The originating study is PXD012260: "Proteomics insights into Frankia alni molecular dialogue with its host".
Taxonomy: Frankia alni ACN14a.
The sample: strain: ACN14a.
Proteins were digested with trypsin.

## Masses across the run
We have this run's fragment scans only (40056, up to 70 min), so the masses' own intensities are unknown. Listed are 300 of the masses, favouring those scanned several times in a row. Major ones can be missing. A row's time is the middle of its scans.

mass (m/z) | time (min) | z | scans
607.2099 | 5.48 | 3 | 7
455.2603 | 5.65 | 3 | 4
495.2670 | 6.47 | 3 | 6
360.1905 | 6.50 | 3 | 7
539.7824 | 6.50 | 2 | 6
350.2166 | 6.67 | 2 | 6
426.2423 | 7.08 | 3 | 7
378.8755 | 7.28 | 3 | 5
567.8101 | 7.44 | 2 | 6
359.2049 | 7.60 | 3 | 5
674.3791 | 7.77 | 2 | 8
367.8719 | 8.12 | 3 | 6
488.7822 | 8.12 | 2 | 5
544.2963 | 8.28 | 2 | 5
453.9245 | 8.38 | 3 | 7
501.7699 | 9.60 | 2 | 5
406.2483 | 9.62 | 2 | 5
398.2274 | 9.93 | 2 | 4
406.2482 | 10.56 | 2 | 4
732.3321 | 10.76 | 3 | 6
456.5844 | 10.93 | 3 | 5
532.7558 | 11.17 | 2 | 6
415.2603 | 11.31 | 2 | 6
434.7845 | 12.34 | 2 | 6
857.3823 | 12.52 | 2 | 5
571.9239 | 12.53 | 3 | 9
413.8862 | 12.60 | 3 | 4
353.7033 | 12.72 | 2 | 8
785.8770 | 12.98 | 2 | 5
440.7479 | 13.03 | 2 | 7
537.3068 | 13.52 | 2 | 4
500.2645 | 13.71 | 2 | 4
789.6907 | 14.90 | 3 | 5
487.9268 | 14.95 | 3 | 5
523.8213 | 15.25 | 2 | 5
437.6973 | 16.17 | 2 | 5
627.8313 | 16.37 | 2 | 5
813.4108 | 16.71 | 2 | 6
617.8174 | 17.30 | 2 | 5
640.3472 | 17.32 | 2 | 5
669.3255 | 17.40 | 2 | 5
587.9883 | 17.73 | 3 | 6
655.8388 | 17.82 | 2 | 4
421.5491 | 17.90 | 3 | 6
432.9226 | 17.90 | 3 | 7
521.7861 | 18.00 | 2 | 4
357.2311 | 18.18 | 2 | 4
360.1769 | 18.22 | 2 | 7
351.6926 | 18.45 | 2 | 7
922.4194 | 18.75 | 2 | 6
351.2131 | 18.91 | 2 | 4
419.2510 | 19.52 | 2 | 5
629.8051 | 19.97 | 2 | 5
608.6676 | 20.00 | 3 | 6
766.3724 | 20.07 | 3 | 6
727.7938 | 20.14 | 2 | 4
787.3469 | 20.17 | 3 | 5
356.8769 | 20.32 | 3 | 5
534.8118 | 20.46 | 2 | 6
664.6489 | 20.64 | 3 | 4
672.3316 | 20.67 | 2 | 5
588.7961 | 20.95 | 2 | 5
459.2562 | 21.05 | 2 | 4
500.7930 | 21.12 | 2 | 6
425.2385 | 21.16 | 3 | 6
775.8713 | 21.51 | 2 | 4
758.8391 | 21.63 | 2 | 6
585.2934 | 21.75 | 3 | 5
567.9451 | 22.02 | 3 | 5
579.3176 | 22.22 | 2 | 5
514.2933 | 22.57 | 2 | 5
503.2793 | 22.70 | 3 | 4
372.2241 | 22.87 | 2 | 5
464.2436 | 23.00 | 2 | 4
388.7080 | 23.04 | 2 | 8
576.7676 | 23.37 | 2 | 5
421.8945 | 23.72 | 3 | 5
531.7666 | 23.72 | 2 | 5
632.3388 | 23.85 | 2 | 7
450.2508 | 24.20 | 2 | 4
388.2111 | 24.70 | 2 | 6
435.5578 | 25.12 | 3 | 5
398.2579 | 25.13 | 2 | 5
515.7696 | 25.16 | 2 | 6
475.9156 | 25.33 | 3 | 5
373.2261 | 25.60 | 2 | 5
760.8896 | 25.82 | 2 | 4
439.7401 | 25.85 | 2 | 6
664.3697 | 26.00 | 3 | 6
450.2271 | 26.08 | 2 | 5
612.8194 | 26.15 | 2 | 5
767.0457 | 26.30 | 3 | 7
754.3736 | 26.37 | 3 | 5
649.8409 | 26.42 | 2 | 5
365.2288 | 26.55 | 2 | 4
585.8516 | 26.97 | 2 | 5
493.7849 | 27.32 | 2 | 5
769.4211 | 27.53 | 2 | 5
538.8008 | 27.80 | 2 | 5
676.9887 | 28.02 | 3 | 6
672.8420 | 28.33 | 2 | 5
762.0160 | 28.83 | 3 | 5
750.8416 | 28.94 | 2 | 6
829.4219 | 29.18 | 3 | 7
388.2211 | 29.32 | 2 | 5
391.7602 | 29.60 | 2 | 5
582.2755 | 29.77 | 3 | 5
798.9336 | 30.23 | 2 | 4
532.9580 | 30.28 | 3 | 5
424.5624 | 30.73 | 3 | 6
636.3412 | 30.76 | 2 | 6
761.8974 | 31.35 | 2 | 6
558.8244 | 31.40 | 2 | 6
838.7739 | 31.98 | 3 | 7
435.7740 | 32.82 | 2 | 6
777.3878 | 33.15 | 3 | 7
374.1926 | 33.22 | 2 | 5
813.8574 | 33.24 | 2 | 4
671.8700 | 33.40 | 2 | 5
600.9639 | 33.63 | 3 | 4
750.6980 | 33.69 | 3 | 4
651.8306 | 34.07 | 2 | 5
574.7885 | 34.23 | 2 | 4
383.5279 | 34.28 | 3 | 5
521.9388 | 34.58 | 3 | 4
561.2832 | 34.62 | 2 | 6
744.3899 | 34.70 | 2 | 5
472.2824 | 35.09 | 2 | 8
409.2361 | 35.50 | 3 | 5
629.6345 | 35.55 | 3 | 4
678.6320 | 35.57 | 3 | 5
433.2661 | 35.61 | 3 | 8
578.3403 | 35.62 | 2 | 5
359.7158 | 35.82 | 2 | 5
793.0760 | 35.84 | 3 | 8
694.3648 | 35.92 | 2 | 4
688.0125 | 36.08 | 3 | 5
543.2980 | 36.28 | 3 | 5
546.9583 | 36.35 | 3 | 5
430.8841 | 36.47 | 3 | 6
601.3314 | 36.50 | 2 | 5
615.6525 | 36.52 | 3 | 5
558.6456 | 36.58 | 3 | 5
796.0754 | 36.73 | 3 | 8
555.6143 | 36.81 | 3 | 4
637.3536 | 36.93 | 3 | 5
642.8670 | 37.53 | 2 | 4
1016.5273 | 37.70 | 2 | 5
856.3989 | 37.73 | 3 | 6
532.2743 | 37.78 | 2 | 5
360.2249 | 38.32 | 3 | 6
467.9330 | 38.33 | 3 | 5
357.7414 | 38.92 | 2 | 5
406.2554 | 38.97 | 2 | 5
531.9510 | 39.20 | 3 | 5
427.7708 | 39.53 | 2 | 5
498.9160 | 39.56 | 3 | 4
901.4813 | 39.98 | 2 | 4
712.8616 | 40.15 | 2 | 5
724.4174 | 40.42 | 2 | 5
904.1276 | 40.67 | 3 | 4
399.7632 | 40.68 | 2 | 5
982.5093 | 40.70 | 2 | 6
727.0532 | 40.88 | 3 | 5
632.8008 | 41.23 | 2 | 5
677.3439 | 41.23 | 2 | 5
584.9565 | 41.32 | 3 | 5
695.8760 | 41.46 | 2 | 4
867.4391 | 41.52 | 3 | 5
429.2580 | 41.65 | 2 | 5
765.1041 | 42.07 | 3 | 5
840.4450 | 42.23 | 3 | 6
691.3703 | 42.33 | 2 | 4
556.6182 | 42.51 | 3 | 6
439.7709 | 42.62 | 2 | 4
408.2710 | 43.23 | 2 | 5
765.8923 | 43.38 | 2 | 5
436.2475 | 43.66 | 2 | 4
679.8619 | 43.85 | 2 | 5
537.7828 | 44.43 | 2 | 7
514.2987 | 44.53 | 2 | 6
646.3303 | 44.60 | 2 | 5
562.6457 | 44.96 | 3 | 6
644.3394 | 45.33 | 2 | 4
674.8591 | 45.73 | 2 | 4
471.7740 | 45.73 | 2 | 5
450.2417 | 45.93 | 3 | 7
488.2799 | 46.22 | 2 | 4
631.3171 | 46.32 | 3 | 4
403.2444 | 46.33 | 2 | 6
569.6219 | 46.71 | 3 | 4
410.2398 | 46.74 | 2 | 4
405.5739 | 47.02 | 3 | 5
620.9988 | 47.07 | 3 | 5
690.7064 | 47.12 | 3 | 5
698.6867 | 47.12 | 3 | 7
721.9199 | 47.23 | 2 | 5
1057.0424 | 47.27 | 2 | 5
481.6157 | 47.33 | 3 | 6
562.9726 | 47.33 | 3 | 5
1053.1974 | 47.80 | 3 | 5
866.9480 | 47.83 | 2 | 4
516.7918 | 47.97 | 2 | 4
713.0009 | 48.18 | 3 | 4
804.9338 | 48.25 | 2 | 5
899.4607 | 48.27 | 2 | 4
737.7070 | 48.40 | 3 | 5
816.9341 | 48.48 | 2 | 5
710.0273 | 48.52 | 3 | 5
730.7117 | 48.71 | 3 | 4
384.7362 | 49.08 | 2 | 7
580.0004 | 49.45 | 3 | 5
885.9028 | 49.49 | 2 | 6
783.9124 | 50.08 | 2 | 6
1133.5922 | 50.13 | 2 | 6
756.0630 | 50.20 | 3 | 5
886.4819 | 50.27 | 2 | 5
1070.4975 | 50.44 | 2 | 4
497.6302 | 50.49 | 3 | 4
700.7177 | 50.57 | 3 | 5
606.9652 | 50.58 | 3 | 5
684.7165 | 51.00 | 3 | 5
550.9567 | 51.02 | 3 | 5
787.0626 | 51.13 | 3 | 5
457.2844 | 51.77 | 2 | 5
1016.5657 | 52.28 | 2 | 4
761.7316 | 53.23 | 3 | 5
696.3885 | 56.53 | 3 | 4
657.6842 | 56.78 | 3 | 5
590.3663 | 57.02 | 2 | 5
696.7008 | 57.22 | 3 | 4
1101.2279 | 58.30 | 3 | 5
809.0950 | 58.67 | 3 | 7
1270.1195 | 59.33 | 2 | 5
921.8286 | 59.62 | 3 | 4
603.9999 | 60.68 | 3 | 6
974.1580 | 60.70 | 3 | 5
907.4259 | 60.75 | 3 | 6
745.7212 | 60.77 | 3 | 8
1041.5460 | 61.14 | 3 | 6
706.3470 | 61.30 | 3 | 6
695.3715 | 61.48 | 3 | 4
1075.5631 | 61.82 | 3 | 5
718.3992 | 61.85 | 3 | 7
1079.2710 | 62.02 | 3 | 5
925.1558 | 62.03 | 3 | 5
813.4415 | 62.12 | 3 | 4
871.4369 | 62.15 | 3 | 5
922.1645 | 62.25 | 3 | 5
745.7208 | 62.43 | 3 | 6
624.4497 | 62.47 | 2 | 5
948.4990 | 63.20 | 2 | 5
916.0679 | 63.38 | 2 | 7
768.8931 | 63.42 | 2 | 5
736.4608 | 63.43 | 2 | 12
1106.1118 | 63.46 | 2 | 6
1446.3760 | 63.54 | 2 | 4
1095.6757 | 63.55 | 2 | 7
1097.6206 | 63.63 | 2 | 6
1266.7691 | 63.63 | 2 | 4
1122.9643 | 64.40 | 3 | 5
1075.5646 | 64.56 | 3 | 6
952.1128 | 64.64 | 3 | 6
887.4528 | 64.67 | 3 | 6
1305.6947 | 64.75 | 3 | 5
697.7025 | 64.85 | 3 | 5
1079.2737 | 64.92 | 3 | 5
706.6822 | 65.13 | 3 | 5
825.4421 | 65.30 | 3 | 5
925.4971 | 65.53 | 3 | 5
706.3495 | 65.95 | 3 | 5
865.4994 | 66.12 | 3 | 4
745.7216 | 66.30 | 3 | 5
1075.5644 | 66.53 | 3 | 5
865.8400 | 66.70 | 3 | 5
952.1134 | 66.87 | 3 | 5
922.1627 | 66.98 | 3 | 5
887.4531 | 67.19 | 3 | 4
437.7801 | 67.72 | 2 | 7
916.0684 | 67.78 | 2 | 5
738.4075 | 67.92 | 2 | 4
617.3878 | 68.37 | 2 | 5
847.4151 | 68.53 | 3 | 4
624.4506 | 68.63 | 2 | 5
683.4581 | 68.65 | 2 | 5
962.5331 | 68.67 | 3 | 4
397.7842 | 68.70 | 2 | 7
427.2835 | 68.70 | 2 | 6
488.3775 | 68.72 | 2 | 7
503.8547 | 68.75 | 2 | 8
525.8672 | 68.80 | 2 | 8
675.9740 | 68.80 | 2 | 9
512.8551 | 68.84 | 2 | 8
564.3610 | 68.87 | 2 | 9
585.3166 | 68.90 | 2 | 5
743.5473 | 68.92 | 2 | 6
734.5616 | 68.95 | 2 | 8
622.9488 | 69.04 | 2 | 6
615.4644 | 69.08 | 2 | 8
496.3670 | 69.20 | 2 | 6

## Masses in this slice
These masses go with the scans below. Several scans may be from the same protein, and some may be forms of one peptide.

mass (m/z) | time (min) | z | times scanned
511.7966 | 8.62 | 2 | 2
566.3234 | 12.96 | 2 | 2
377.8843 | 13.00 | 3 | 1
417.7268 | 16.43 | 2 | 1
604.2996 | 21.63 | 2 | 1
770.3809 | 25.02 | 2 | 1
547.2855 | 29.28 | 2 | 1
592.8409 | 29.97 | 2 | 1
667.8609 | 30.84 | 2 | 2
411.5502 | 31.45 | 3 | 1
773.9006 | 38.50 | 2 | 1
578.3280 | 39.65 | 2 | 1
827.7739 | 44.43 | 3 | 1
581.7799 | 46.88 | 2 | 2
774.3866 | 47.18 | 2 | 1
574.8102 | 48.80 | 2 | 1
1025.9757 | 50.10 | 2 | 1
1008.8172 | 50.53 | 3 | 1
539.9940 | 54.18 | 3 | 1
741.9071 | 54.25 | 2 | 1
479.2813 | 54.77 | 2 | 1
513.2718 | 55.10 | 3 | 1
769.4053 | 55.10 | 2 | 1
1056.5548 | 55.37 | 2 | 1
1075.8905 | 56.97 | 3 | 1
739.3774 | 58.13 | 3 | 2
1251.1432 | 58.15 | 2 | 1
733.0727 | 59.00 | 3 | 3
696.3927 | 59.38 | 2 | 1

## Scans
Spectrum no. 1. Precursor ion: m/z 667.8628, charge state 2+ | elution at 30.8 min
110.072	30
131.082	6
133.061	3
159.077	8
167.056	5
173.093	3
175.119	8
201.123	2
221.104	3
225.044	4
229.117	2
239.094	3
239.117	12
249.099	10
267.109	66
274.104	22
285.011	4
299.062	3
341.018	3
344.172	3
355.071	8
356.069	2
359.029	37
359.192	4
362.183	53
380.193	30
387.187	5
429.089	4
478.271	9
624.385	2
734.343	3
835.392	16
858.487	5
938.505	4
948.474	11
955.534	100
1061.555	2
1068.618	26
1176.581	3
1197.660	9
Leading candidate: HEIPGGQLTNLR (0.90)
Labelled peaks: H immonium = 110.072 | y(1) = 175.119 | a(2) = 239.117 | b(2)-H2O = 249.099 | b(2) = 267.109 | b(3)-H2O = 362.183 | b(3) = 380.193 | y(9)++ = 478.271 | y(8) = 858.487 | y(9)-NH3 = 938.505 | y(9) = 955.534 | y(10) = 1068.618 | y(11) = 1197.660
Apparently also in the isolation window: SADLLTDRGTTAGG (2+), giving y(2) = 133.061 | b(2) = 159.077 | b(3) = 274.104 | b(4) = 387.187 | y(8) = 734.343 | y(9) = 835.392 | y(10) = 948.474 | y(11) = 1061.555 | y(12) = 1176.581

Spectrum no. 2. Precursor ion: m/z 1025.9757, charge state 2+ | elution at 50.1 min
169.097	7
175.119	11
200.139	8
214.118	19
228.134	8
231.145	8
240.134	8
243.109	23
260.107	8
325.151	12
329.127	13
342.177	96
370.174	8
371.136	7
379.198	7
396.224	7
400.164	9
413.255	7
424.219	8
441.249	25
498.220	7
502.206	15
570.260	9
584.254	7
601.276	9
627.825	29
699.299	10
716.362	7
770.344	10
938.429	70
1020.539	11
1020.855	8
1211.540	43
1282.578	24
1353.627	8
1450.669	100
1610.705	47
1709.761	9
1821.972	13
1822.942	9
Leading candidate: VNQVC(cam)PAAWSPAAEEYMK (0.99)
Labelled peaks: int(PA) = 169.097 | int(QV-CO) = 200.139 | b(2) = 214.118 | int(QV) = 228.134 | int(PAA) = 240.134 | int(NQ) = 243.109 | int(VC(cam)) = 260.107 | b(3)-NH3 = 325.151 | int(C(cam)PA) = 329.127 | b(3) = 342.177 | int(C(cam)PAA) = 400.164 | b(4)-NH3 = 424.219 | b(4) = 441.249 | int(PAAEE) = 498.220 | int(NQVC(cam)) = 502.206 | y(4) = 570.260 | b(5)-NH3 = 584.254 | b(5) = 601.276 | y(5) = 699.299 | y(6) = 770.344 | y(8) = 938.429 | y(10) = 1211.540 | y(11) = 1282.578 | y(13) = 1450.669 | y(15) = 1709.761

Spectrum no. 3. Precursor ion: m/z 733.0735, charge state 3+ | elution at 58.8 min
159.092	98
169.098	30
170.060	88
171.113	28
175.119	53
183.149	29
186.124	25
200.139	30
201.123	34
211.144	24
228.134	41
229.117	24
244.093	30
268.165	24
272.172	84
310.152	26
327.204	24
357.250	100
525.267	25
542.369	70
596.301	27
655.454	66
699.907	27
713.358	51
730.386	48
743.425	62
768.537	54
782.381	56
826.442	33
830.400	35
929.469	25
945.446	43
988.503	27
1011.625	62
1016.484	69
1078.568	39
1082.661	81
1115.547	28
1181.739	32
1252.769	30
Leading candidate: WPAVQEAYAVANELLGKPIK (0.90)
Labelled peaks: W immonium = 159.092 | int(PA) = 169.098 | int(AV) = 171.113 | int(PI-CO) = 183.149 | int(GK) = 186.124 | int(VQ-CO) = 200.139 | int(PI) = 211.144 | int(VQ) = 228.134 | int(NE) = 244.093 | int(PAV) = 268.165 | y(3) = 357.250 | int(PAVQE) = 525.267 | y(5) = 542.369 | y(6) = 655.454 | y(13)-NH3++ = 699.907 | y(7) = 768.537 | b(7) = 782.381 | b(8) = 945.446 | y(9) = 1011.625 | b(9) = 1016.484 | y(10) = 1082.661 | b(10) = 1115.547 | y(11) = 1181.739 | y(12) = 1252.769

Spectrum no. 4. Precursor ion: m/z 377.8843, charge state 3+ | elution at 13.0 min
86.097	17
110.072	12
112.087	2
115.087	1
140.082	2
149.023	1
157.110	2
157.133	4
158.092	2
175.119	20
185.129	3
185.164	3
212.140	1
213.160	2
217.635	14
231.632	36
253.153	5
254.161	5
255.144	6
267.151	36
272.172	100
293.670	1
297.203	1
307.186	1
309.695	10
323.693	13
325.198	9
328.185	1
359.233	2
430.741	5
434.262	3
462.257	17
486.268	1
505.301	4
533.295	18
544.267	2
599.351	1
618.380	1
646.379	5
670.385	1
Leading candidate: RPAHALVDPR (0.99)
Labelled peaks: L/I immonium = 86.097 | H immonium = 110.072 | R-NH3 immonium = 112.087 | y(1)-H2O = 157.110 | int(AL-CO) = 157.133 | y(1)-NH3 = 158.092 | y(1) = 175.119 | int(AL) = 185.129 | int(LV-CO) = 185.164 | int(LV) = 213.160 | b(4)++ = 231.632 | b(2) = 254.161 | y(2)-NH3 = 255.144 | b(5)++ = 267.151 | y(2) = 272.172 | a(3) = 297.203 | b(3)-H2O = 307.186 | b(6)++ = 323.693 | b(3) = 325.198 | int(LVD) = 328.185 | b(8)++ = 430.741 | a(4) = 434.262 | b(4) = 462.257 | y(4) = 486.268 | a(5) = 505.301 | b(5) = 533.295 | y(5) = 599.351 | a(6) = 618.380 | b(6) = 646.379 | y(6) = 670.385

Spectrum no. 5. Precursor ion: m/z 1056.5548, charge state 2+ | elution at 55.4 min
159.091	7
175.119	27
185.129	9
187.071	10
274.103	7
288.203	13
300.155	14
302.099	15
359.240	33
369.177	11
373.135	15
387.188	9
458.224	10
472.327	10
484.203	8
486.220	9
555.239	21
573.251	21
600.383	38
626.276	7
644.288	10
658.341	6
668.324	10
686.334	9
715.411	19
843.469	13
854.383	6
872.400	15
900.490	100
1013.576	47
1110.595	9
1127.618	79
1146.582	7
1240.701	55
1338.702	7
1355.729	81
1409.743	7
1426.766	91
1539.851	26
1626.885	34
Leading candidate: IADGESLADLNLGQDQIALR (0.99)
Labelled peaks: y(1) = 175.119 | b(2) = 185.129 | int(AD) = 187.071 | int(GES) = 274.103 | y(2) = 288.203 | b(3) = 300.155 | int(DGE) = 302.099 | y(3) = 359.240 | int(ADGE) = 373.135 | int(GESL) = 387.188 | a(5) = 458.224 | y(4) = 472.327 | b(5) = 486.220 | b(6)-H2O = 555.239 | b(6) = 573.251 | y(5) = 600.383 | a(7) = 658.341 | b(7)-H2O = 668.324 | b(7) = 686.334 | y(6) = 715.411 | y(7) = 843.469 | b(9)-H2O = 854.383 | b(9) = 872.400 | y(8) = 900.490 | y(9) = 1013.576 | y(10)-NH3 = 1110.595 | y(10) = 1127.618 | y(11) = 1240.701 | y(12)-NH3 = 1338.702 | y(12) = 1355.729 | y(13)-NH3 = 1409.743 | y(13) = 1426.766 | y(14) = 1539.851 | y(15) = 1626.885

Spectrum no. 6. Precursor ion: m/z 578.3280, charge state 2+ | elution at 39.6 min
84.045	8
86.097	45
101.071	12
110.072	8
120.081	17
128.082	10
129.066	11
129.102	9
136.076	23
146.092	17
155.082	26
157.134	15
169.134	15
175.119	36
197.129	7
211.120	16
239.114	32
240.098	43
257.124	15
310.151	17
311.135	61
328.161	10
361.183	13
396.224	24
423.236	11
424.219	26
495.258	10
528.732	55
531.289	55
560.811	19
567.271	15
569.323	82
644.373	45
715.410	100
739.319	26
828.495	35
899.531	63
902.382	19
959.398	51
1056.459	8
Leading candidate: QQAIALGLGER (0.99)
Labelled peaks: E-H2O immonium = 84.045 | L/I immonium = 86.097 | a(1) = 101.071 | y(1) = 175.119 | b(2)-H2O = 239.114 | b(2)-NH3 = 240.098 | b(2) = 257.124 | b(3)-H2O = 310.151 | b(3)-NH3 = 311.135 | b(3) = 328.161 | y(3) = 361.183 | b(4)-H2O = 423.236 | b(4)-NH3 = 424.219 | b(5)-NH3 = 495.258 | y(5) = 531.289 | prec-H2O++ = 569.323 | y(6) = 644.373 | y(7) = 715.410 | y(8) = 828.495 | y(9) = 899.531

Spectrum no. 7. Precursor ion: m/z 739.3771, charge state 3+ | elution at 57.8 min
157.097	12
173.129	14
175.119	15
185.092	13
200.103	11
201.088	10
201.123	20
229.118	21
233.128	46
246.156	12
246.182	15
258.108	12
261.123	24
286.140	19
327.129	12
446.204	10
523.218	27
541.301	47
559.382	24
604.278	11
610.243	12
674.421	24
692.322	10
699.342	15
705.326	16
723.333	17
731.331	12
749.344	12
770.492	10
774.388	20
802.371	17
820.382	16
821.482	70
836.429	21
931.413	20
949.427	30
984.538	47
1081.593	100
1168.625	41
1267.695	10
Leading candidate: LDGATYAGAEVSPYFDSLLVK (0.99)
Labelled peaks: int(SP-CO) = 157.097 | int(SP) = 185.092 | int(AGA) = 200.103 | int(AE) = 201.088 | a(2) = 201.123 | b(2) = 229.118 | int(PY-CO) = 233.128 | y(2) = 246.182 | int(GAE) = 258.108 | int(PY) = 261.123 | b(3) = 286.140 | int(PYFD) = 523.218 | y(9)++ = 541.301 | y(5) = 559.382 | b(7) = 692.322 | int(PYFDSL) = 723.333 | b(8)-H2O = 731.331 | b(8) = 749.344 | b(9)-H2O = 802.371 | b(9) = 820.382 | y(7) = 821.482 | b(10)-H2O = 931.413 | b(10) = 949.427 | y(8) = 984.538 | y(9) = 1081.593 | y(10) = 1168.625 | y(11) = 1267.695

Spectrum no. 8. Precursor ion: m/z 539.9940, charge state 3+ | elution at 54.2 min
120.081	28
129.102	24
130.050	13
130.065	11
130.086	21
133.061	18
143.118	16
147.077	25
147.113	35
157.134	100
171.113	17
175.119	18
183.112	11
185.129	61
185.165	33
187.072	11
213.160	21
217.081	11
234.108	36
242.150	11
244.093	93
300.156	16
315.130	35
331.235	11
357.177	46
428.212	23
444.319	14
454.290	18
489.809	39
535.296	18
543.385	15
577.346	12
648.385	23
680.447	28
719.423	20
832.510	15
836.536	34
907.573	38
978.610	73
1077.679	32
Leading candidate: LADQLVAAGVHVLAIK (0.99)
Labelled peaks: y(1)-H2O = 129.102 | y(1)-NH3 = 130.086 | int(VA-CO) = 143.118 | y(1) = 147.113 | a(2) = 157.134 | int(VA) = 171.113 | b(2) = 185.129 | int(LV-CO) = 185.165 | int(AD) = 187.072 | int(LV) = 213.160 | int(QL) = 242.150 | int(DQ) = 244.093 | b(3) = 300.156 | int(ADQ) = 315.130 | y(3) = 331.235 | int(DQL) = 357.177 | b(4) = 428.212 | y(4) = 444.319 | y(9)++ = 454.290 | y(10)++ = 489.809 | y(5) = 543.385 | y(6) = 680.447 | y(8) = 836.536 | y(9) = 907.573 | y(10) = 978.610 | y(11) = 1077.679

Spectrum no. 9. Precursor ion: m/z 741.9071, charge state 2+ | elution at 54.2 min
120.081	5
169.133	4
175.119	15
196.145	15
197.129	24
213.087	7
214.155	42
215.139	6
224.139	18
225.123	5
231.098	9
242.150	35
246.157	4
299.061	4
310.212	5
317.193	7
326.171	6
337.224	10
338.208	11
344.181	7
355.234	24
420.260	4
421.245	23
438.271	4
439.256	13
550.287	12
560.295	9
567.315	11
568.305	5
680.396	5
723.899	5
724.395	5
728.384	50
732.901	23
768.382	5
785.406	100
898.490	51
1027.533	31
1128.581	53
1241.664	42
Leading candidate: QLLTELGPAGWAAR (0.99)
Labelled peaks: y(1) = 175.119 | int(LT-H2O) = 197.129 | int(TE-H2O) = 213.087 | a(2) = 214.155 | int(LT) = 215.139 | b(2)-H2O = 224.139 | b(2)-NH3 = 225.123 | int(TE) = 231.098 | b(2) = 242.150 | y(2) = 246.157 | y(3) = 317.193 | int(LTE-H2O) = 326.171 | b(3)-H2O = 337.224 | b(3)-NH3 = 338.208 | int(LTE) = 344.181 | b(3) = 355.234 | b(4)-H2O = 438.271 | b(4)-NH3 = 439.256 | y(5) = 560.295 | b(5)-H2O = 567.315 | b(6)-H2O = 680.396 | y(7) = 728.384 | prec-H2O++ = 732.901 | y(8)-NH3 = 768.382 | y(8) = 785.406 | y(9) = 898.490 | y(10) = 1027.533 | y(11) = 1128.581 | y(12) = 1241.664

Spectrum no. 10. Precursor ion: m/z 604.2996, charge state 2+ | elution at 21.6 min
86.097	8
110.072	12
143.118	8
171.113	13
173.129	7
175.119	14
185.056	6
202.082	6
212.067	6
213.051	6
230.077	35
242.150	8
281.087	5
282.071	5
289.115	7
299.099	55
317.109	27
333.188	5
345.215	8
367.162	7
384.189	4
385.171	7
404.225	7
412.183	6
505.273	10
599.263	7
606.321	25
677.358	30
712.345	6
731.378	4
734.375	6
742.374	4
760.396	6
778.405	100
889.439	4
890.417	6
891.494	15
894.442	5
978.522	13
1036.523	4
Leading candidate: DNSITATTASAR (0.99)
Labelled peaks: L/I immonium = 86.097 | y(1) = 175.119 | a(2) = 202.082 | b(2)-H2O = 212.067 | b(2)-NH3 = 213.051 | b(2) = 230.077 | a(3) = 289.115 | b(3)-H2O = 299.099 | b(3) = 317.109 | y(3) = 333.188 | y(4) = 404.225 | b(4)-H2O = 412.183 | y(5) = 505.273 | y(6) = 606.321 | y(7) = 677.358 | y(8)-H2O = 760.396 | y(8) = 778.405 | y(9) = 891.494 | y(10) = 978.522

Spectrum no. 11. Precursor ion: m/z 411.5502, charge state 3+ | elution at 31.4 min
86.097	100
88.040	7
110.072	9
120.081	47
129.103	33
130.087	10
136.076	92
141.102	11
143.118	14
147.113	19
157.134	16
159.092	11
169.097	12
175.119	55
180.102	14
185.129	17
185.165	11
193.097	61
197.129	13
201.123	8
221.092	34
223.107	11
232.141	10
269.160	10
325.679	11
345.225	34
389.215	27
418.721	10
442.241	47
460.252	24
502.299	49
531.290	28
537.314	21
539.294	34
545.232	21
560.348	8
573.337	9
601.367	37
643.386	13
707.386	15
Leading candidate: RLGDPYADIGR (0.99)
Labelled peaks: L/I immonium = 86.097 | D immonium = 88.040 | Y immonium = 136.076 | y(1) = 175.119 | y(2) = 232.141 | y(3) = 345.225 | b(4) = 442.241 | y(4) = 460.252 | y(5) = 531.290 | b(5) = 539.294

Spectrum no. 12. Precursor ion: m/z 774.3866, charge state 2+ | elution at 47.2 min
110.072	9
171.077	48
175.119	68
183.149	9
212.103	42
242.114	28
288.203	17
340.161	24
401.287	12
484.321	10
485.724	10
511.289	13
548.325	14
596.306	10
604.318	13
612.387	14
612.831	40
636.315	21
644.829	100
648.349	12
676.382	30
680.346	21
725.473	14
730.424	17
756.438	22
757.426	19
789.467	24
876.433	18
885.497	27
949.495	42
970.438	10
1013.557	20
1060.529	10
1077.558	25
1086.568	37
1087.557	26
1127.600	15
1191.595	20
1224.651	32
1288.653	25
Leading candidate: STAPNQC(cam)LQM(ox)LLR (0.99)
Labelled peaks: b(2)-H2O = 171.077 | y(1) = 175.119 | int(PN) = 212.103 | b(3)-H2O = 242.114 | y(2) = 288.203 | int(PNQ) = 340.161 | y(3) = 401.287 | y(4)-CH4SO = 484.321 | y(4) = 548.325 | y(9)++ = 596.306 | y(5)-CH4SO = 612.387 | y(10)-CH4SO++ = 612.831 | y(10)-NH3++ = 636.315 | y(10)++ = 644.829 | y(11)-CH4SO++ = 648.349 | y(5) = 676.382 | y(11)++ = 680.346 | y(6) = 789.467 | y(7)-CH4SO = 885.497 | y(7) = 949.495 | y(8)-CH4SO = 1013.557 | y(8)-NH3 = 1060.529 | y(8) = 1077.558 | y(9)-CH4SO = 1127.600 | y(9) = 1191.595 | y(10)-CH4SO = 1224.651 | y(10) = 1288.653

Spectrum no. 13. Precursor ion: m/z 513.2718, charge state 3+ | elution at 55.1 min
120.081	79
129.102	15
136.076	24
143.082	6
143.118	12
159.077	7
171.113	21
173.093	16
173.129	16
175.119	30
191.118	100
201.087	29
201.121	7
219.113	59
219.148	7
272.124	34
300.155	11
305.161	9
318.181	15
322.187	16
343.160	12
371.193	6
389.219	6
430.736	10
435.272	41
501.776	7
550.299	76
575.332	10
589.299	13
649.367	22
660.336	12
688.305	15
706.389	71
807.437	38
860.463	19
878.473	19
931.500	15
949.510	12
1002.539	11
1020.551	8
Leading candidate: AFVAEAAATGVDIFR (0.99)
Labelled peaks: F immonium = 120.081 | int(AA) = 143.082 | int(VA-CO) = 143.118 | int(TG) = 159.077 | int(VA) = 171.113 | int(AT) = 173.093 | y(1) = 175.119 | a(2) = 191.118 | int(AE) = 201.087 | b(2) = 219.113 | int(AEA) = 272.124 | int(VAE) = 300.155 | y(2)-NH3 = 305.161 | b(3) = 318.181 | y(2) = 322.187 | int(AEAA) = 343.160 | int(VAEA) = 371.193 | b(4) = 389.219 | y(8)-H2O++ = 430.736 | y(3) = 435.272 | y(10)-H2O++ = 501.776 | y(4) = 550.299 | b(6) = 589.299 | y(5) = 649.367 | b(7) = 660.336 | y(6) = 706.389 | y(7) = 807.437 | y(8)-H2O = 860.463 | y(8) = 878.473 | y(9)-H2O = 931.500 | y(9) = 949.510 | y(10)-H2O = 1002.539 | y(10) = 1020.551

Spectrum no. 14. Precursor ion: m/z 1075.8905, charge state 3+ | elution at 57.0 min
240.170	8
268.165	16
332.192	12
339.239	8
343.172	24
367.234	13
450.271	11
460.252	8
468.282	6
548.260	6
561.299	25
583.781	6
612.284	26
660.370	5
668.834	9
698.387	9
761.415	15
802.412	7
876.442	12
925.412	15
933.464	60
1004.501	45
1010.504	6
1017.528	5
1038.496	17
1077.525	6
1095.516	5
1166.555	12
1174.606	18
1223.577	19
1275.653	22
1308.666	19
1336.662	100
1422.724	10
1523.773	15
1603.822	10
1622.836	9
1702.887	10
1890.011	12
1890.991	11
Leading candidate: RADPGDANQIGAGLPGIVTFTVAAGDTVTQGQK (0.99)
Labelled peaks: int(GLP) = 268.165 | y(3) = 332.192 | b(3) = 343.172 | int(PGIV) = 367.234 | y(4) = 460.252 | int(PGIVT) = 468.282 | b(11)++ = 548.260 | y(5) = 561.299 | b(12)++ = 583.781 | y(6) = 660.370 | b(14)++ = 668.834 | y(7) = 761.415 | b(17)++ = 802.412 | y(8) = 876.442 | b(9) = 925.412 | y(9) = 933.464 | y(10) = 1004.501 | a(10) = 1010.504 | b(21)-H2O++ = 1017.528 | b(10) = 1038.496 | b(11) = 1095.516 | b(12) = 1166.555 | y(12) = 1174.606 | b(13) = 1223.577 | y(13) = 1275.653 | a(14) = 1308.666 | b(14) = 1336.662 | y(14) = 1422.724 | y(15) = 1523.773 | b(17) = 1603.822 | y(16) = 1622.836 | b(18) = 1702.887 | y(19) = 1890.011

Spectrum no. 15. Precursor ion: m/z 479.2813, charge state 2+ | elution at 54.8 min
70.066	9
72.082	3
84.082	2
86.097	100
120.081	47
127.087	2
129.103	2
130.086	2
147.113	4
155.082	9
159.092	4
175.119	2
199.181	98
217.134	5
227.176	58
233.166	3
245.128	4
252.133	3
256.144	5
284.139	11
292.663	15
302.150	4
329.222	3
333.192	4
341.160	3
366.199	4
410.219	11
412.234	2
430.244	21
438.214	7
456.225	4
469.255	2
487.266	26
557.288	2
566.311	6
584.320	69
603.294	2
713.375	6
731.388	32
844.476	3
Leading candidate: LLFPGPWK (0.99)
Labelled peaks: P immonium = 70.066 | K-NH3 immonium = 84.082 | L/I immonium = 86.097 | F immonium = 120.081 | int(PG-CO) = 127.087 | y(1)-H2O = 129.103 | y(1)-NH3 = 130.086 | y(1) = 147.113 | int(PG) = 155.082 | W immonium = 159.092 | a(2) = 199.181 | int(FP-CO) = 217.134 | b(2) = 227.176 | int(FP) = 245.128 | int(PGP) = 252.133 | int(PW-CO) = 256.144 | int(PW) = 284.139 | y(5)++ = 292.663 | int(FPG) = 302.150 | y(2) = 333.192 | int(GPW) = 341.160 | y(6)++ = 366.199 | y(3)-H2O = 412.234 | y(3) = 430.244 | int(PGPW) = 438.214 | y(4)-H2O = 469.255 | y(4) = 487.266 | y(5) = 584.320 | y(6) = 731.388 | y(7) = 844.476

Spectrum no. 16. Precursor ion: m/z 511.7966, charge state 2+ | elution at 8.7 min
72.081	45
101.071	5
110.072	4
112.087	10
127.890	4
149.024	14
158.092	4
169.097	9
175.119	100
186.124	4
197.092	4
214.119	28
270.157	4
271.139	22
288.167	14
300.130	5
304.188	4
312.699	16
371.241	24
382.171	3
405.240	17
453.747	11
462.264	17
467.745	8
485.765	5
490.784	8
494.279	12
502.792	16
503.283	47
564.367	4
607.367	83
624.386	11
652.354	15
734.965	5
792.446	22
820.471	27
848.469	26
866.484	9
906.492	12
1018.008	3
Leading candidate: VNGQPRPVR (0.99)
Labelled peaks: V immonium = 72.081 | Q immonium = 101.071 | R-NH3 immonium = 112.087 | y(1)-NH3 = 158.092 | y(1) = 175.119 | a(2) = 186.124 | b(2)-NH3 = 197.092 | b(2) = 214.119 | b(3) = 271.139 | int(NGQ) = 300.130 | y(5)-NH3++ = 304.188 | y(5)++ = 312.699 | y(3) = 371.241 | b(4)-NH3 = 382.171 | y(7)++ = 405.240 | y(8)-NH3++ = 453.747 | y(8)++ = 462.264 | prec-H2O++ = 502.792 | prec-NH3++ = 503.283 | y(5)-NH3 = 607.367 | y(5) = 624.386 | b(6) = 652.354 | y(7)-NH3 = 792.446 | b(8) = 848.469 | y(8)-NH3 = 906.492

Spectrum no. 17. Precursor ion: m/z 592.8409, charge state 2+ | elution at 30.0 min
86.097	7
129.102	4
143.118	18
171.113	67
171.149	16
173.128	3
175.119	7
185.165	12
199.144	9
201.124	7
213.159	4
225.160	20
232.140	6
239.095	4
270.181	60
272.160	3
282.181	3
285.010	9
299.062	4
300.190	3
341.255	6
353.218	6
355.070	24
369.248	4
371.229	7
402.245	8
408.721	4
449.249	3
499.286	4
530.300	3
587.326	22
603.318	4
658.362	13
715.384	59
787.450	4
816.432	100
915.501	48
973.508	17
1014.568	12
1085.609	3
Leading candidate: VAVVTGAGQGLGR (0.99)
Labelled peaks: L/I immonium = 86.097 | a(2) = 143.118 | b(2) = 171.113 | int(VV-CO) = 171.149 | int(VT-CO) = 173.128 | y(1) = 175.119 | int(VV) = 199.144 | int(VT) = 201.124 | y(2) = 232.140 | b(3) = 270.181 | int(VVT-H2O) = 282.181 | int(VVT) = 300.190 | a(4) = 341.255 | b(4) = 369.248 | int(AVVT) = 371.229 | y(4) = 402.245 | y(9)++ = 408.721 | y(10)-H2O++ = 449.249 | y(5) = 530.300 | y(6) = 587.326 | y(7) = 658.362 | y(8) = 715.384 | y(9) = 816.432 | y(10) = 915.501 | y(11) = 1014.568 | y(12) = 1085.609

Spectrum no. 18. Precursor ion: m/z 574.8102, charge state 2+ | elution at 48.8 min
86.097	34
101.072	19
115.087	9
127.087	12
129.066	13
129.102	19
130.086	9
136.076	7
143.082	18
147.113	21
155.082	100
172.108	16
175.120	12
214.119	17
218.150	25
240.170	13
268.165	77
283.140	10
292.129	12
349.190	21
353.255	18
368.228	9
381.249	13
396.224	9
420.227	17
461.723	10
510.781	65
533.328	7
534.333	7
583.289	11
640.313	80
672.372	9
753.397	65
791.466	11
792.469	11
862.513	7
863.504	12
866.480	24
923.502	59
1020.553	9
Leading candidate: GAPGLLGYAMAK (0.99)
Labelled peaks: L/I immonium = 86.097 | a(2) = 101.072 | int(PG-CO) = 127.087 | b(2) = 129.066 | y(1)-H2O = 129.102 | y(1)-NH3 = 130.086 | Y immonium = 136.076 | y(1) = 147.113 | int(PG) = 155.082 | y(2) = 218.150 | int(PGL) = 268.165 | b(4) = 283.140 | int(GYA) = 292.129 | y(3) = 349.190 | a(5) = 368.228 | int(PGLL) = 381.249 | b(5) = 396.224 | y(4) = 420.227 | y(10)++ = 510.781 | y(5) = 583.289 | y(6) = 640.313 | y(7) = 753.397 | y(8) = 866.480 | y(9) = 923.502 | y(10) = 1020.553

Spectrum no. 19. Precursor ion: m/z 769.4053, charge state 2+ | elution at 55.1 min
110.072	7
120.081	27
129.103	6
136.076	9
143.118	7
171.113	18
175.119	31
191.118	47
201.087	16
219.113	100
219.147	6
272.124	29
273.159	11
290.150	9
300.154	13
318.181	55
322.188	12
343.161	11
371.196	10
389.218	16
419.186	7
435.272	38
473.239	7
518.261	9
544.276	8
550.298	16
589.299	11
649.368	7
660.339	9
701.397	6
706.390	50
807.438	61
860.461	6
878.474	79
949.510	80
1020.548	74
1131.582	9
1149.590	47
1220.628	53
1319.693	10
The same neutral mass as scan 13, at another charge and at about the same time. Recurring here: that scan's y(3), y(4), y(5), y(6), y(7), y(8), y(9) and y(10).
Leading candidate: AFVAEAAATGVDIFR (0.99)
Labelled peaks: F immonium = 120.081 | int(VA-CO) = 143.118 | int(VA) = 171.113 | y(1) = 175.119 | a(2) = 191.118 | int(AE) = 201.087 | b(2) = 219.113 | int(AEA) = 272.124 | int(VAE) = 300.154 | b(3) = 318.181 | y(2) = 322.188 | int(AEAA) = 343.161 | int(VAEA) = 371.196 | b(4) = 389.218 | y(3) = 435.272 | b(5) = 518.261 | y(4) = 550.298 | b(6) = 589.299 | y(5) = 649.368 | b(7) = 660.339 | y(6) = 706.390 | y(7) = 807.438 | y(8)-H2O = 860.461 | y(8) = 878.474 | y(9) = 949.510 | y(10) = 1020.548 | y(11)-H2O = 1131.582 | y(11) = 1149.590 | y(12) = 1220.628 | y(13) = 1319.693

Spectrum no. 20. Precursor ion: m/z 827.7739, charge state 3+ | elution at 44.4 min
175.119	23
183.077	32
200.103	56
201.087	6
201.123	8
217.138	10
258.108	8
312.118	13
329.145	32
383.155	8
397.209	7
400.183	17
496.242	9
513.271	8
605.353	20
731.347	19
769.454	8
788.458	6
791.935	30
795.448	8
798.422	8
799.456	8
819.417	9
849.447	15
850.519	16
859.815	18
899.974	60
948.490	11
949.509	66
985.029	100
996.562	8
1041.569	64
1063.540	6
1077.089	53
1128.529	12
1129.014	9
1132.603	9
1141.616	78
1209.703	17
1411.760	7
Leading candidate: AQEALAVTDTTLRDAHQSLLATR (0.99)
Labelled peaks: y(1) = 175.119 | b(2)-NH3 = 183.077 | b(2) = 200.103 | int(EA) = 201.087 | int(VT) = 201.123 | int(QE) = 258.108 | b(3)-NH3 = 312.118 | b(3) = 329.145 | b(4)-NH3 = 383.155 | b(4) = 400.183 | b(5)-NH3 = 496.242 | b(5) = 513.271 | y(7) = 788.458 | y(14)++ = 791.935 | y(15)++ = 849.447 | y(16)++ = 899.974 | y(17)++ = 949.509 | y(18)++ = 985.029 | y(9) = 996.562 | y(19)++ = 1041.569 | y(20)++ = 1077.089 | y(21)-H2O++ = 1132.603 | y(21)++ = 1141.616

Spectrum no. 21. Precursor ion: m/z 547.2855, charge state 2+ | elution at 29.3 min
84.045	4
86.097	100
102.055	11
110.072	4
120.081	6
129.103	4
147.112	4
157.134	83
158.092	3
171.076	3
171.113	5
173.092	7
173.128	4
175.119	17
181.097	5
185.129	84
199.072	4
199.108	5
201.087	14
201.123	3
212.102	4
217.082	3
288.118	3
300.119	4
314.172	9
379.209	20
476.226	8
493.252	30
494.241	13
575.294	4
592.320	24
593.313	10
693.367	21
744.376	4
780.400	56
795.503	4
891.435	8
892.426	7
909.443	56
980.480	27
Leading candidate: LAESTVNGFR (0.99)
Labelled peaks: E-H2O immonium = 84.045 | L/I immonium = 86.097 | E immonium = 102.055 | F immonium = 120.081 | a(2) = 157.134 | y(1)-NH3 = 158.092 | int(AE-CO) = 173.092 | int(TV-CO) = 173.128 | y(1) = 175.119 | b(2) = 185.129 | int(ES-H2O) = 199.072 | int(AE) = 201.087 | int(TV) = 201.123 | int(ES) = 217.082 | int(AES) = 288.118 | b(3) = 314.172 | y(3) = 379.209 | y(4)-NH3 = 476.226 | y(4) = 493.252 | y(5)-NH3 = 575.294 | y(5) = 592.320 | y(6) = 693.367 | y(7) = 780.400 | y(8)-H2O = 891.435 | y(8) = 909.443 | y(9) = 980.480

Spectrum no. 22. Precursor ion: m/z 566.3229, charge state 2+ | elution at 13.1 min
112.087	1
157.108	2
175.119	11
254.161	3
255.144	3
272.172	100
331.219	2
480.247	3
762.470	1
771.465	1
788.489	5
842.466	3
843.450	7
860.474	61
Same neutral mass as scan 4, in a different charge state and at about the same time. The peaks in common include that scan's b(2), y(1) and y(2).
Leading candidate: RPAHALVDPR (0.90)
Labelled peaks: R-NH3 immonium = 112.087 | y(1)-H2O = 157.108 | y(1) = 175.119 | b(2) = 254.161 | y(2)-NH3 = 255.144 | y(2) = 272.172 | b(8)-H2O = 842.466 | b(8)-NH3 = 843.450 | b(8) = 860.474

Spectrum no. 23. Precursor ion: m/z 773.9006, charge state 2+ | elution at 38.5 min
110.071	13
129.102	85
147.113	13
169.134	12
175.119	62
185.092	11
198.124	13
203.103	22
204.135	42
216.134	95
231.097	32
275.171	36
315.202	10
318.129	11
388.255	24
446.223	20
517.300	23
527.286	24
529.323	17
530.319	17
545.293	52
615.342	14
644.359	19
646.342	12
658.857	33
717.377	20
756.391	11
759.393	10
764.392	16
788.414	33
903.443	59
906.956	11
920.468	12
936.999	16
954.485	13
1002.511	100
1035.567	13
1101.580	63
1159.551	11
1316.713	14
Leading candidate: TESKVVDAAEELAGK (0.99)
Labelled peaks: y(1)-H2O = 129.102 | y(1) = 147.113 | int(SK-H2O) = 198.124 | a(2) = 203.103 | y(2) = 204.135 | int(SK) = 216.134 | b(2) = 231.097 | y(3) = 275.171 | int(SKV) = 315.202 | b(3) = 318.129 | y(4) = 388.255 | b(4) = 446.223 | y(5) = 517.300 | b(5)-H2O = 527.286 | b(5) = 545.293 | y(12)++ = 615.342 | b(6) = 644.359 | y(6) = 646.342 | y(13)++ = 658.857 | y(7) = 717.377 | b(7) = 759.393 | y(8) = 788.414 | y(9) = 903.443 | y(10) = 1002.511 | y(11) = 1101.580 | b(11) = 1159.551 | y(13) = 1316.713

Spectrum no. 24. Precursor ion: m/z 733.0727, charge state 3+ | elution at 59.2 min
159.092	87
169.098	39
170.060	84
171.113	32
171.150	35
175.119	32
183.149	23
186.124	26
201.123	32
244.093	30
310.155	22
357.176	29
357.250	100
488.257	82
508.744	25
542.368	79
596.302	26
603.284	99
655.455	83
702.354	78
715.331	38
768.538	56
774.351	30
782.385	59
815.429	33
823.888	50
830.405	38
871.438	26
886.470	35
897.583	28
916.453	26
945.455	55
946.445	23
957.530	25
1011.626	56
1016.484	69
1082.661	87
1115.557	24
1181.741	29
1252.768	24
The same precursor as scan 3 and at about the same time. Recurring here: scan 3's y(3), y(5), y(6), y(7), y(9), y(10), y(11) and y(12).
Leading candidate: WPAVQEAYAVANELLGKPIK (0.99)
Labelled peaks: W immonium = 159.092 | int(PA) = 169.098 | int(AV) = 171.113 | int(GK) = 186.124 | int(NE) = 244.093 | int(VQE) = 357.176 | y(3) = 357.250 | y(5) = 542.368 | int(PAVQEA) = 596.302 | y(6) = 655.455 | y(7) = 768.538 | b(7) = 782.385 | y(8) = 897.583 | b(8) = 945.455 | y(18)++ = 957.530 | y(9) = 1011.626 | b(9) = 1016.484 | y(10) = 1082.661 | b(10) = 1115.557 | y(11) = 1181.741 | y(12) = 1252.768

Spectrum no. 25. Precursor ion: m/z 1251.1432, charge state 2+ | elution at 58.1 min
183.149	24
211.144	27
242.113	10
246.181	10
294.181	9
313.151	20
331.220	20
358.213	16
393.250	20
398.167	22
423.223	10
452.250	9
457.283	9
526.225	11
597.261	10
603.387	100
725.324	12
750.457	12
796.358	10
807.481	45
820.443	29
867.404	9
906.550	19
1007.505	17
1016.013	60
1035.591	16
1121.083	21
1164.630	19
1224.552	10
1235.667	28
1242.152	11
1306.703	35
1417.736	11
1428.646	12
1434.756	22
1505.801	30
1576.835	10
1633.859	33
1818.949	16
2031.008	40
Leading candidate: ASTPLPDGQGAAQAAEEVGFPLFVK isolated at M+1 (0.99)
Labelled peaks: int(PL-CO) = 183.149 | int(PL) = 211.144 | b(3)-H2O = 242.113 | y(2) = 246.181 | int(FPL) = 358.213 | y(3) = 393.250 | int(PDGQ) = 398.167 | int(PLPD) = 423.223 | b(5)-H2O = 452.250 | int(PLFV) = 457.283 | int(PDGQGA) = 526.225 | y(5) = 603.387 | y(6) = 750.457 | y(7) = 807.481 | y(8) = 906.550 | y(20)-NH3++ = 1007.505 | y(20)++ = 1016.013 | y(9) = 1035.591 | y(22)++ = 1121.083 | y(10) = 1164.630 | y(11) = 1235.667 | y(12) = 1306.703 | y(13)-NH3 = 1417.736 | y(13) = 1434.756 | y(14) = 1505.801 | y(15) = 1576.835 | y(16) = 1633.859 | y(18) = 1818.949 | y(20) = 2031.008

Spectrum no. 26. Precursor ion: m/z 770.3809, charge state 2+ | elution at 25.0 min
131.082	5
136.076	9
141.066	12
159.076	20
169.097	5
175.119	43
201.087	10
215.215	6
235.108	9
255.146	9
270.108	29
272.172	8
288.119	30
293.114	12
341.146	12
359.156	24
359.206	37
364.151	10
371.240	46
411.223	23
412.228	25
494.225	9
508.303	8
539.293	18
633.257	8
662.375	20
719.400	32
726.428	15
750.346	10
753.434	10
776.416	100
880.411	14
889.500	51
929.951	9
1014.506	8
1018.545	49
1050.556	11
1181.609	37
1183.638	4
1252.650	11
Leading candidate: ASEAYELGGPGHPVR (0.99)
Labelled peaks: a(2) = 131.082 | Y immonium = 136.076 | b(2)-H2O = 141.066 | b(2) = 159.076 | y(1) = 175.119 | int(EA) = 201.087 | int(AY) = 235.108 | b(3)-H2O = 270.108 | b(3) = 288.119 | int(YE) = 293.114 | b(4)-H2O = 341.146 | b(4) = 359.156 | int(EAY) = 364.151 | y(3) = 371.240 | y(4) = 508.303 | b(6)-H2O = 633.257 | y(6) = 662.375 | y(7) = 719.400 | y(8) = 776.416 | y(9) = 889.500 | y(10) = 1018.545 | y(11) = 1181.609 | y(12) = 1252.650

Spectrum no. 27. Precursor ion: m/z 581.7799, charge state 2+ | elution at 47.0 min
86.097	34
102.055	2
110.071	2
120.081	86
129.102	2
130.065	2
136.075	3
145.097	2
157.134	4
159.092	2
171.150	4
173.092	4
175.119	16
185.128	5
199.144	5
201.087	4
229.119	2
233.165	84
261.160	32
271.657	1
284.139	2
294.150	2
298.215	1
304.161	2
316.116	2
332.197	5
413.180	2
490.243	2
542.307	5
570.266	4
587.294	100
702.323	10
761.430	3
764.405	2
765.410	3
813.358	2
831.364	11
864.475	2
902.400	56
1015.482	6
Leading candidate: FLAEDPWER (0.99)
Labelled peaks: L/I immonium = 86.097 | E immonium = 102.055 | F immonium = 120.081 | int(LA-CO) = 157.134 | W immonium = 159.092 | int(AE-CO) = 173.092 | y(1) = 175.119 | int(LA) = 185.128 | int(AE) = 201.087 | a(2) = 233.165 | b(2) = 261.160 | int(PW) = 284.139 | y(4)++ = 294.150 | y(2) = 304.161 | int(AED) = 316.116 | b(3) = 332.197 | int(PWE) = 413.180 | y(3) = 490.243 | y(4)-NH3 = 570.266 | y(4) = 587.294 | y(5) = 702.323 | y(6)-H2O = 813.358 | y(6) = 831.364 | y(7) = 902.400 | y(8) = 1015.482

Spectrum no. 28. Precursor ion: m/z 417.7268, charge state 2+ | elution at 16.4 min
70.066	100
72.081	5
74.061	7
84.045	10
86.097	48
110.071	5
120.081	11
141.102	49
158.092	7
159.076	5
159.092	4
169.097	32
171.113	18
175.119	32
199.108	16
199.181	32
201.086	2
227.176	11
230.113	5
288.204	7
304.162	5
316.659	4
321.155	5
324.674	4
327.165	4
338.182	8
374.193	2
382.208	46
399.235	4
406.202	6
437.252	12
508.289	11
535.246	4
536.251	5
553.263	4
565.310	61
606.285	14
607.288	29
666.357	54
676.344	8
Leading candidate: APTGAVYR (0.99)
Labelled peaks: P immonium = 70.066 | V immonium = 72.081 | T immonium = 74.061 | a(2) = 141.102 | y(1)-NH3 = 158.092 | int(TG) = 159.076 | b(2) = 169.097 | int(AV) = 171.113 | y(1) = 175.119 | int(PT) = 199.108 | int(TGA) = 230.113 | y(2)-NH3 = 321.155 | y(6)-H2O++ = 324.674 | b(4) = 327.165 | y(2) = 338.182 | y(7)++ = 382.208 | y(3) = 437.252 | y(4) = 508.289 | y(5) = 565.310 | y(6) = 666.357

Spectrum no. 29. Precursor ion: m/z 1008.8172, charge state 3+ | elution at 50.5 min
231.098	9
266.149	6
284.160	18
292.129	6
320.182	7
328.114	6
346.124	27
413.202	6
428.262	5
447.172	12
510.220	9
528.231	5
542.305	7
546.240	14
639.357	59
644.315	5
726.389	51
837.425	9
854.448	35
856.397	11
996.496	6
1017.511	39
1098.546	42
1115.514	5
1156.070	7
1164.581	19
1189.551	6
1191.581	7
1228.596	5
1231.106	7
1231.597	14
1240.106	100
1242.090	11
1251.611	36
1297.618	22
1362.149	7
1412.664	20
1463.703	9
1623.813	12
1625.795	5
Leading candidate: VTTEDPADGFRPDTGTISFYQSPGGPGVR (0.99)
Labelled peaks: int(TE) = 231.098 | b(3)-H2O = 284.160 | int(YQ) = 292.129 | y(7)++ = 320.182 | int(TED-H2O) = 328.114 | int(TED) = 346.124 | b(4)-H2O = 413.202 | y(4) = 428.262 | int(TTED) = 447.172 | b(5)-H2O = 528.231 | y(6) = 542.305 | b(5) = 546.240 | y(7) = 639.357 | int(PADGFR) = 644.315 | y(8) = 726.389 | y(9)-NH3 = 837.425 | y(9) = 854.448 | y(19)++ = 996.496 | y(10) = 1017.511 | y(21)++ = 1098.546 | y(22)++ = 1156.070 | y(11) = 1164.581 | b(11) = 1189.551 | y(23)++ = 1191.581 | y(24)-H2O++ = 1231.106 | y(24)-NH3++ = 1231.597 | y(24)++ = 1240.106 | y(12) = 1251.611 | y(25)++ = 1297.618 | y(26)++ = 1362.149 | y(27)++ = 1412.664 | y(16) = 1623.813

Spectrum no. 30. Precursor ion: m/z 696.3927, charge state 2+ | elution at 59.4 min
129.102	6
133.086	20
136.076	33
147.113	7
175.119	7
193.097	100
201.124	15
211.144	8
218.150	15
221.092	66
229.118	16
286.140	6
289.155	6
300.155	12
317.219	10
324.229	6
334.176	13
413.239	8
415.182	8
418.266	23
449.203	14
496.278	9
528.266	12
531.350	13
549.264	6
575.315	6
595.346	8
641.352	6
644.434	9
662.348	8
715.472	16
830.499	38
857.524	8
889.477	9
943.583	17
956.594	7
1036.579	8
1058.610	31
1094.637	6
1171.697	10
Leading candidate: GYLDIDALLTVAK (0.99)
Labelled peaks: y(1)-H2O = 129.102 | Y immonium = 136.076 | y(1) = 147.113 | a(2) = 193.097 | y(2)-NH3 = 201.124 | y(2) = 218.150 | b(2) = 221.092 | int(LD) = 229.118 | int(IDA) = 300.155 | y(3) = 317.219 | b(3) = 334.176 | int(IDAL) = 413.239 | int(DIDA) = 415.182 | y(4) = 418.266 | b(4) = 449.203 | y(5) = 531.350 | y(6) = 644.434 | y(7) = 715.472 | y(8) = 830.499 | y(9) = 943.583 | y(10) = 1058.610 | y(11) = 1171.697

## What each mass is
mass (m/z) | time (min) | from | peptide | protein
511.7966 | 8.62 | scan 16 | VNGQPRPVR | Pyruvate carboxylase (Q0RSV0)
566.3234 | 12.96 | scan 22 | RPAHALVDPR | Pyruvate carboxylase (Q0RSV0)
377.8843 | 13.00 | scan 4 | RPAHALVDPR | Pyruvate carboxylase (Q0RSV0)
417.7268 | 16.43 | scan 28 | APTGAVYR | Pyruvate carboxylase (Q0RSV0)
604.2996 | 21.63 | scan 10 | DNSITATTASAR | Pyruvate carboxylase (Q0RSV0)
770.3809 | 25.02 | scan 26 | ASEAYELGGPGHPVR | Pyruvate carboxylase (Q0RSV0)
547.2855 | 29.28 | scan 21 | LAESTVNGFR | Pyruvate carboxylase (Q0RSV0)
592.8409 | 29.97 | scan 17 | VAVVTGAGQGLGR | Short-chain dehydrogenase, SDR family (Q0RTV1)
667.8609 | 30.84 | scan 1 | HEIPGGQLTNLR | Pyruvate carboxylase (Q0RSV0)
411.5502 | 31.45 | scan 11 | RLGDPYADIGR | Short-chain dehydrogenase, SDR family (Q0RTV1)
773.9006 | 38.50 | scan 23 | TESKVVDAAEELAGK | Short-chain dehydrogenase, SDR family (Q0RTV1)
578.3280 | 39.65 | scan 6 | QQAIALGLGER | Pyruvate carboxylase (Q0RSV0)
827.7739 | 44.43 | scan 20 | AQEALAVTDTTLRDAHQSLLATR | Pyruvate carboxylase (Q0RSV0)
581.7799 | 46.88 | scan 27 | FLAEDPWER | Pyruvate carboxylase (Q0RSV0)
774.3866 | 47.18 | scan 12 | STAPNQC(cam)LQM(ox)LLR | Pyruvate carboxylase (Q0RSV0)
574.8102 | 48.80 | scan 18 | GAPGLLGYAMAK | Short-chain dehydrogenase, SDR family (Q0RTV1)
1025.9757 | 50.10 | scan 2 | VNQVC(cam)PAAWSPAAEEYMK | Short-chain dehydrogenase, SDR family (Q0RTV1)
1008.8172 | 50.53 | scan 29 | VTTEDPADGFRPDTGTISFYQSPGGPGVR | Pyruvate carboxylase (Q0RSV0)
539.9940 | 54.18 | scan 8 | LADQLVAAGVHVLAIK | Pyruvate carboxylase (Q0RSV0)
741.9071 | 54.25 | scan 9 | QLLTELGPAGWAAR | Pyruvate carboxylase (Q0RSV0)
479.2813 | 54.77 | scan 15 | LLFPGPWK | Pyruvate carboxylase (Q0RSV0)
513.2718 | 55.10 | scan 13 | AFVAEAAATGVDIFR | Pyruvate carboxylase (Q0RSV0)
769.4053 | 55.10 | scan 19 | AFVAEAAATGVDIFR | Pyruvate carboxylase (Q0RSV0)
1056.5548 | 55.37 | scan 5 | IADGESLADLNLGQDQIALR | Pyruvate carboxylase (Q0RSV0)
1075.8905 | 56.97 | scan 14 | RADPGDANQIGAGLPGIVTFTVAAGDTVTQGQK | Pyruvate carboxylase (Q0RSV0)
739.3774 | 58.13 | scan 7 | LDGATYAGAEVSPYFDSLLVK | Pyruvate carboxylase (Q0RSV0)
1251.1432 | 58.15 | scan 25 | ASTPLPDGQGAAQAAEEVGFPLFVK isolated at M+1 | Pyruvate carboxylase (Q0RSV0)
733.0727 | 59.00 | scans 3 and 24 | WPAVQEAYAVANELLGKPIK | Pyruvate carboxylase (Q0RSV0)
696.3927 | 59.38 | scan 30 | GYLDIDALLTVAK | Pyruvate carboxylase (Q0RSV0)

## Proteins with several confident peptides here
- Scans 1, 3, 4, 5, 6, 7, 8, 9, 10, 12, 13, 14, 15, 16, 19, 20, 21, 22, 24, 25, 26, 27, 28, 29 and 30: 22 peptides of Pyruvate carboxylase (FRAAL0680, Q0RSV0). These scans cover residues 54-81, 143-167, 324-343, 351-400, 476-495, 548-561, 564-586, 623-631, 637-649, 666-680, 732-747, 859-909, 1005-1012, 1074-1082 and 1085-1129 of its 1172 residues.
- Scans 2, 11, 17, 18 and 23: 5 peptides of Short-chain dehydrogenase, SDR family (FRAAL0321, Q0RTV1). These scans cover residues 15-27, 46-60, 158-169, 190-207 and 224-234 of its 262 residues.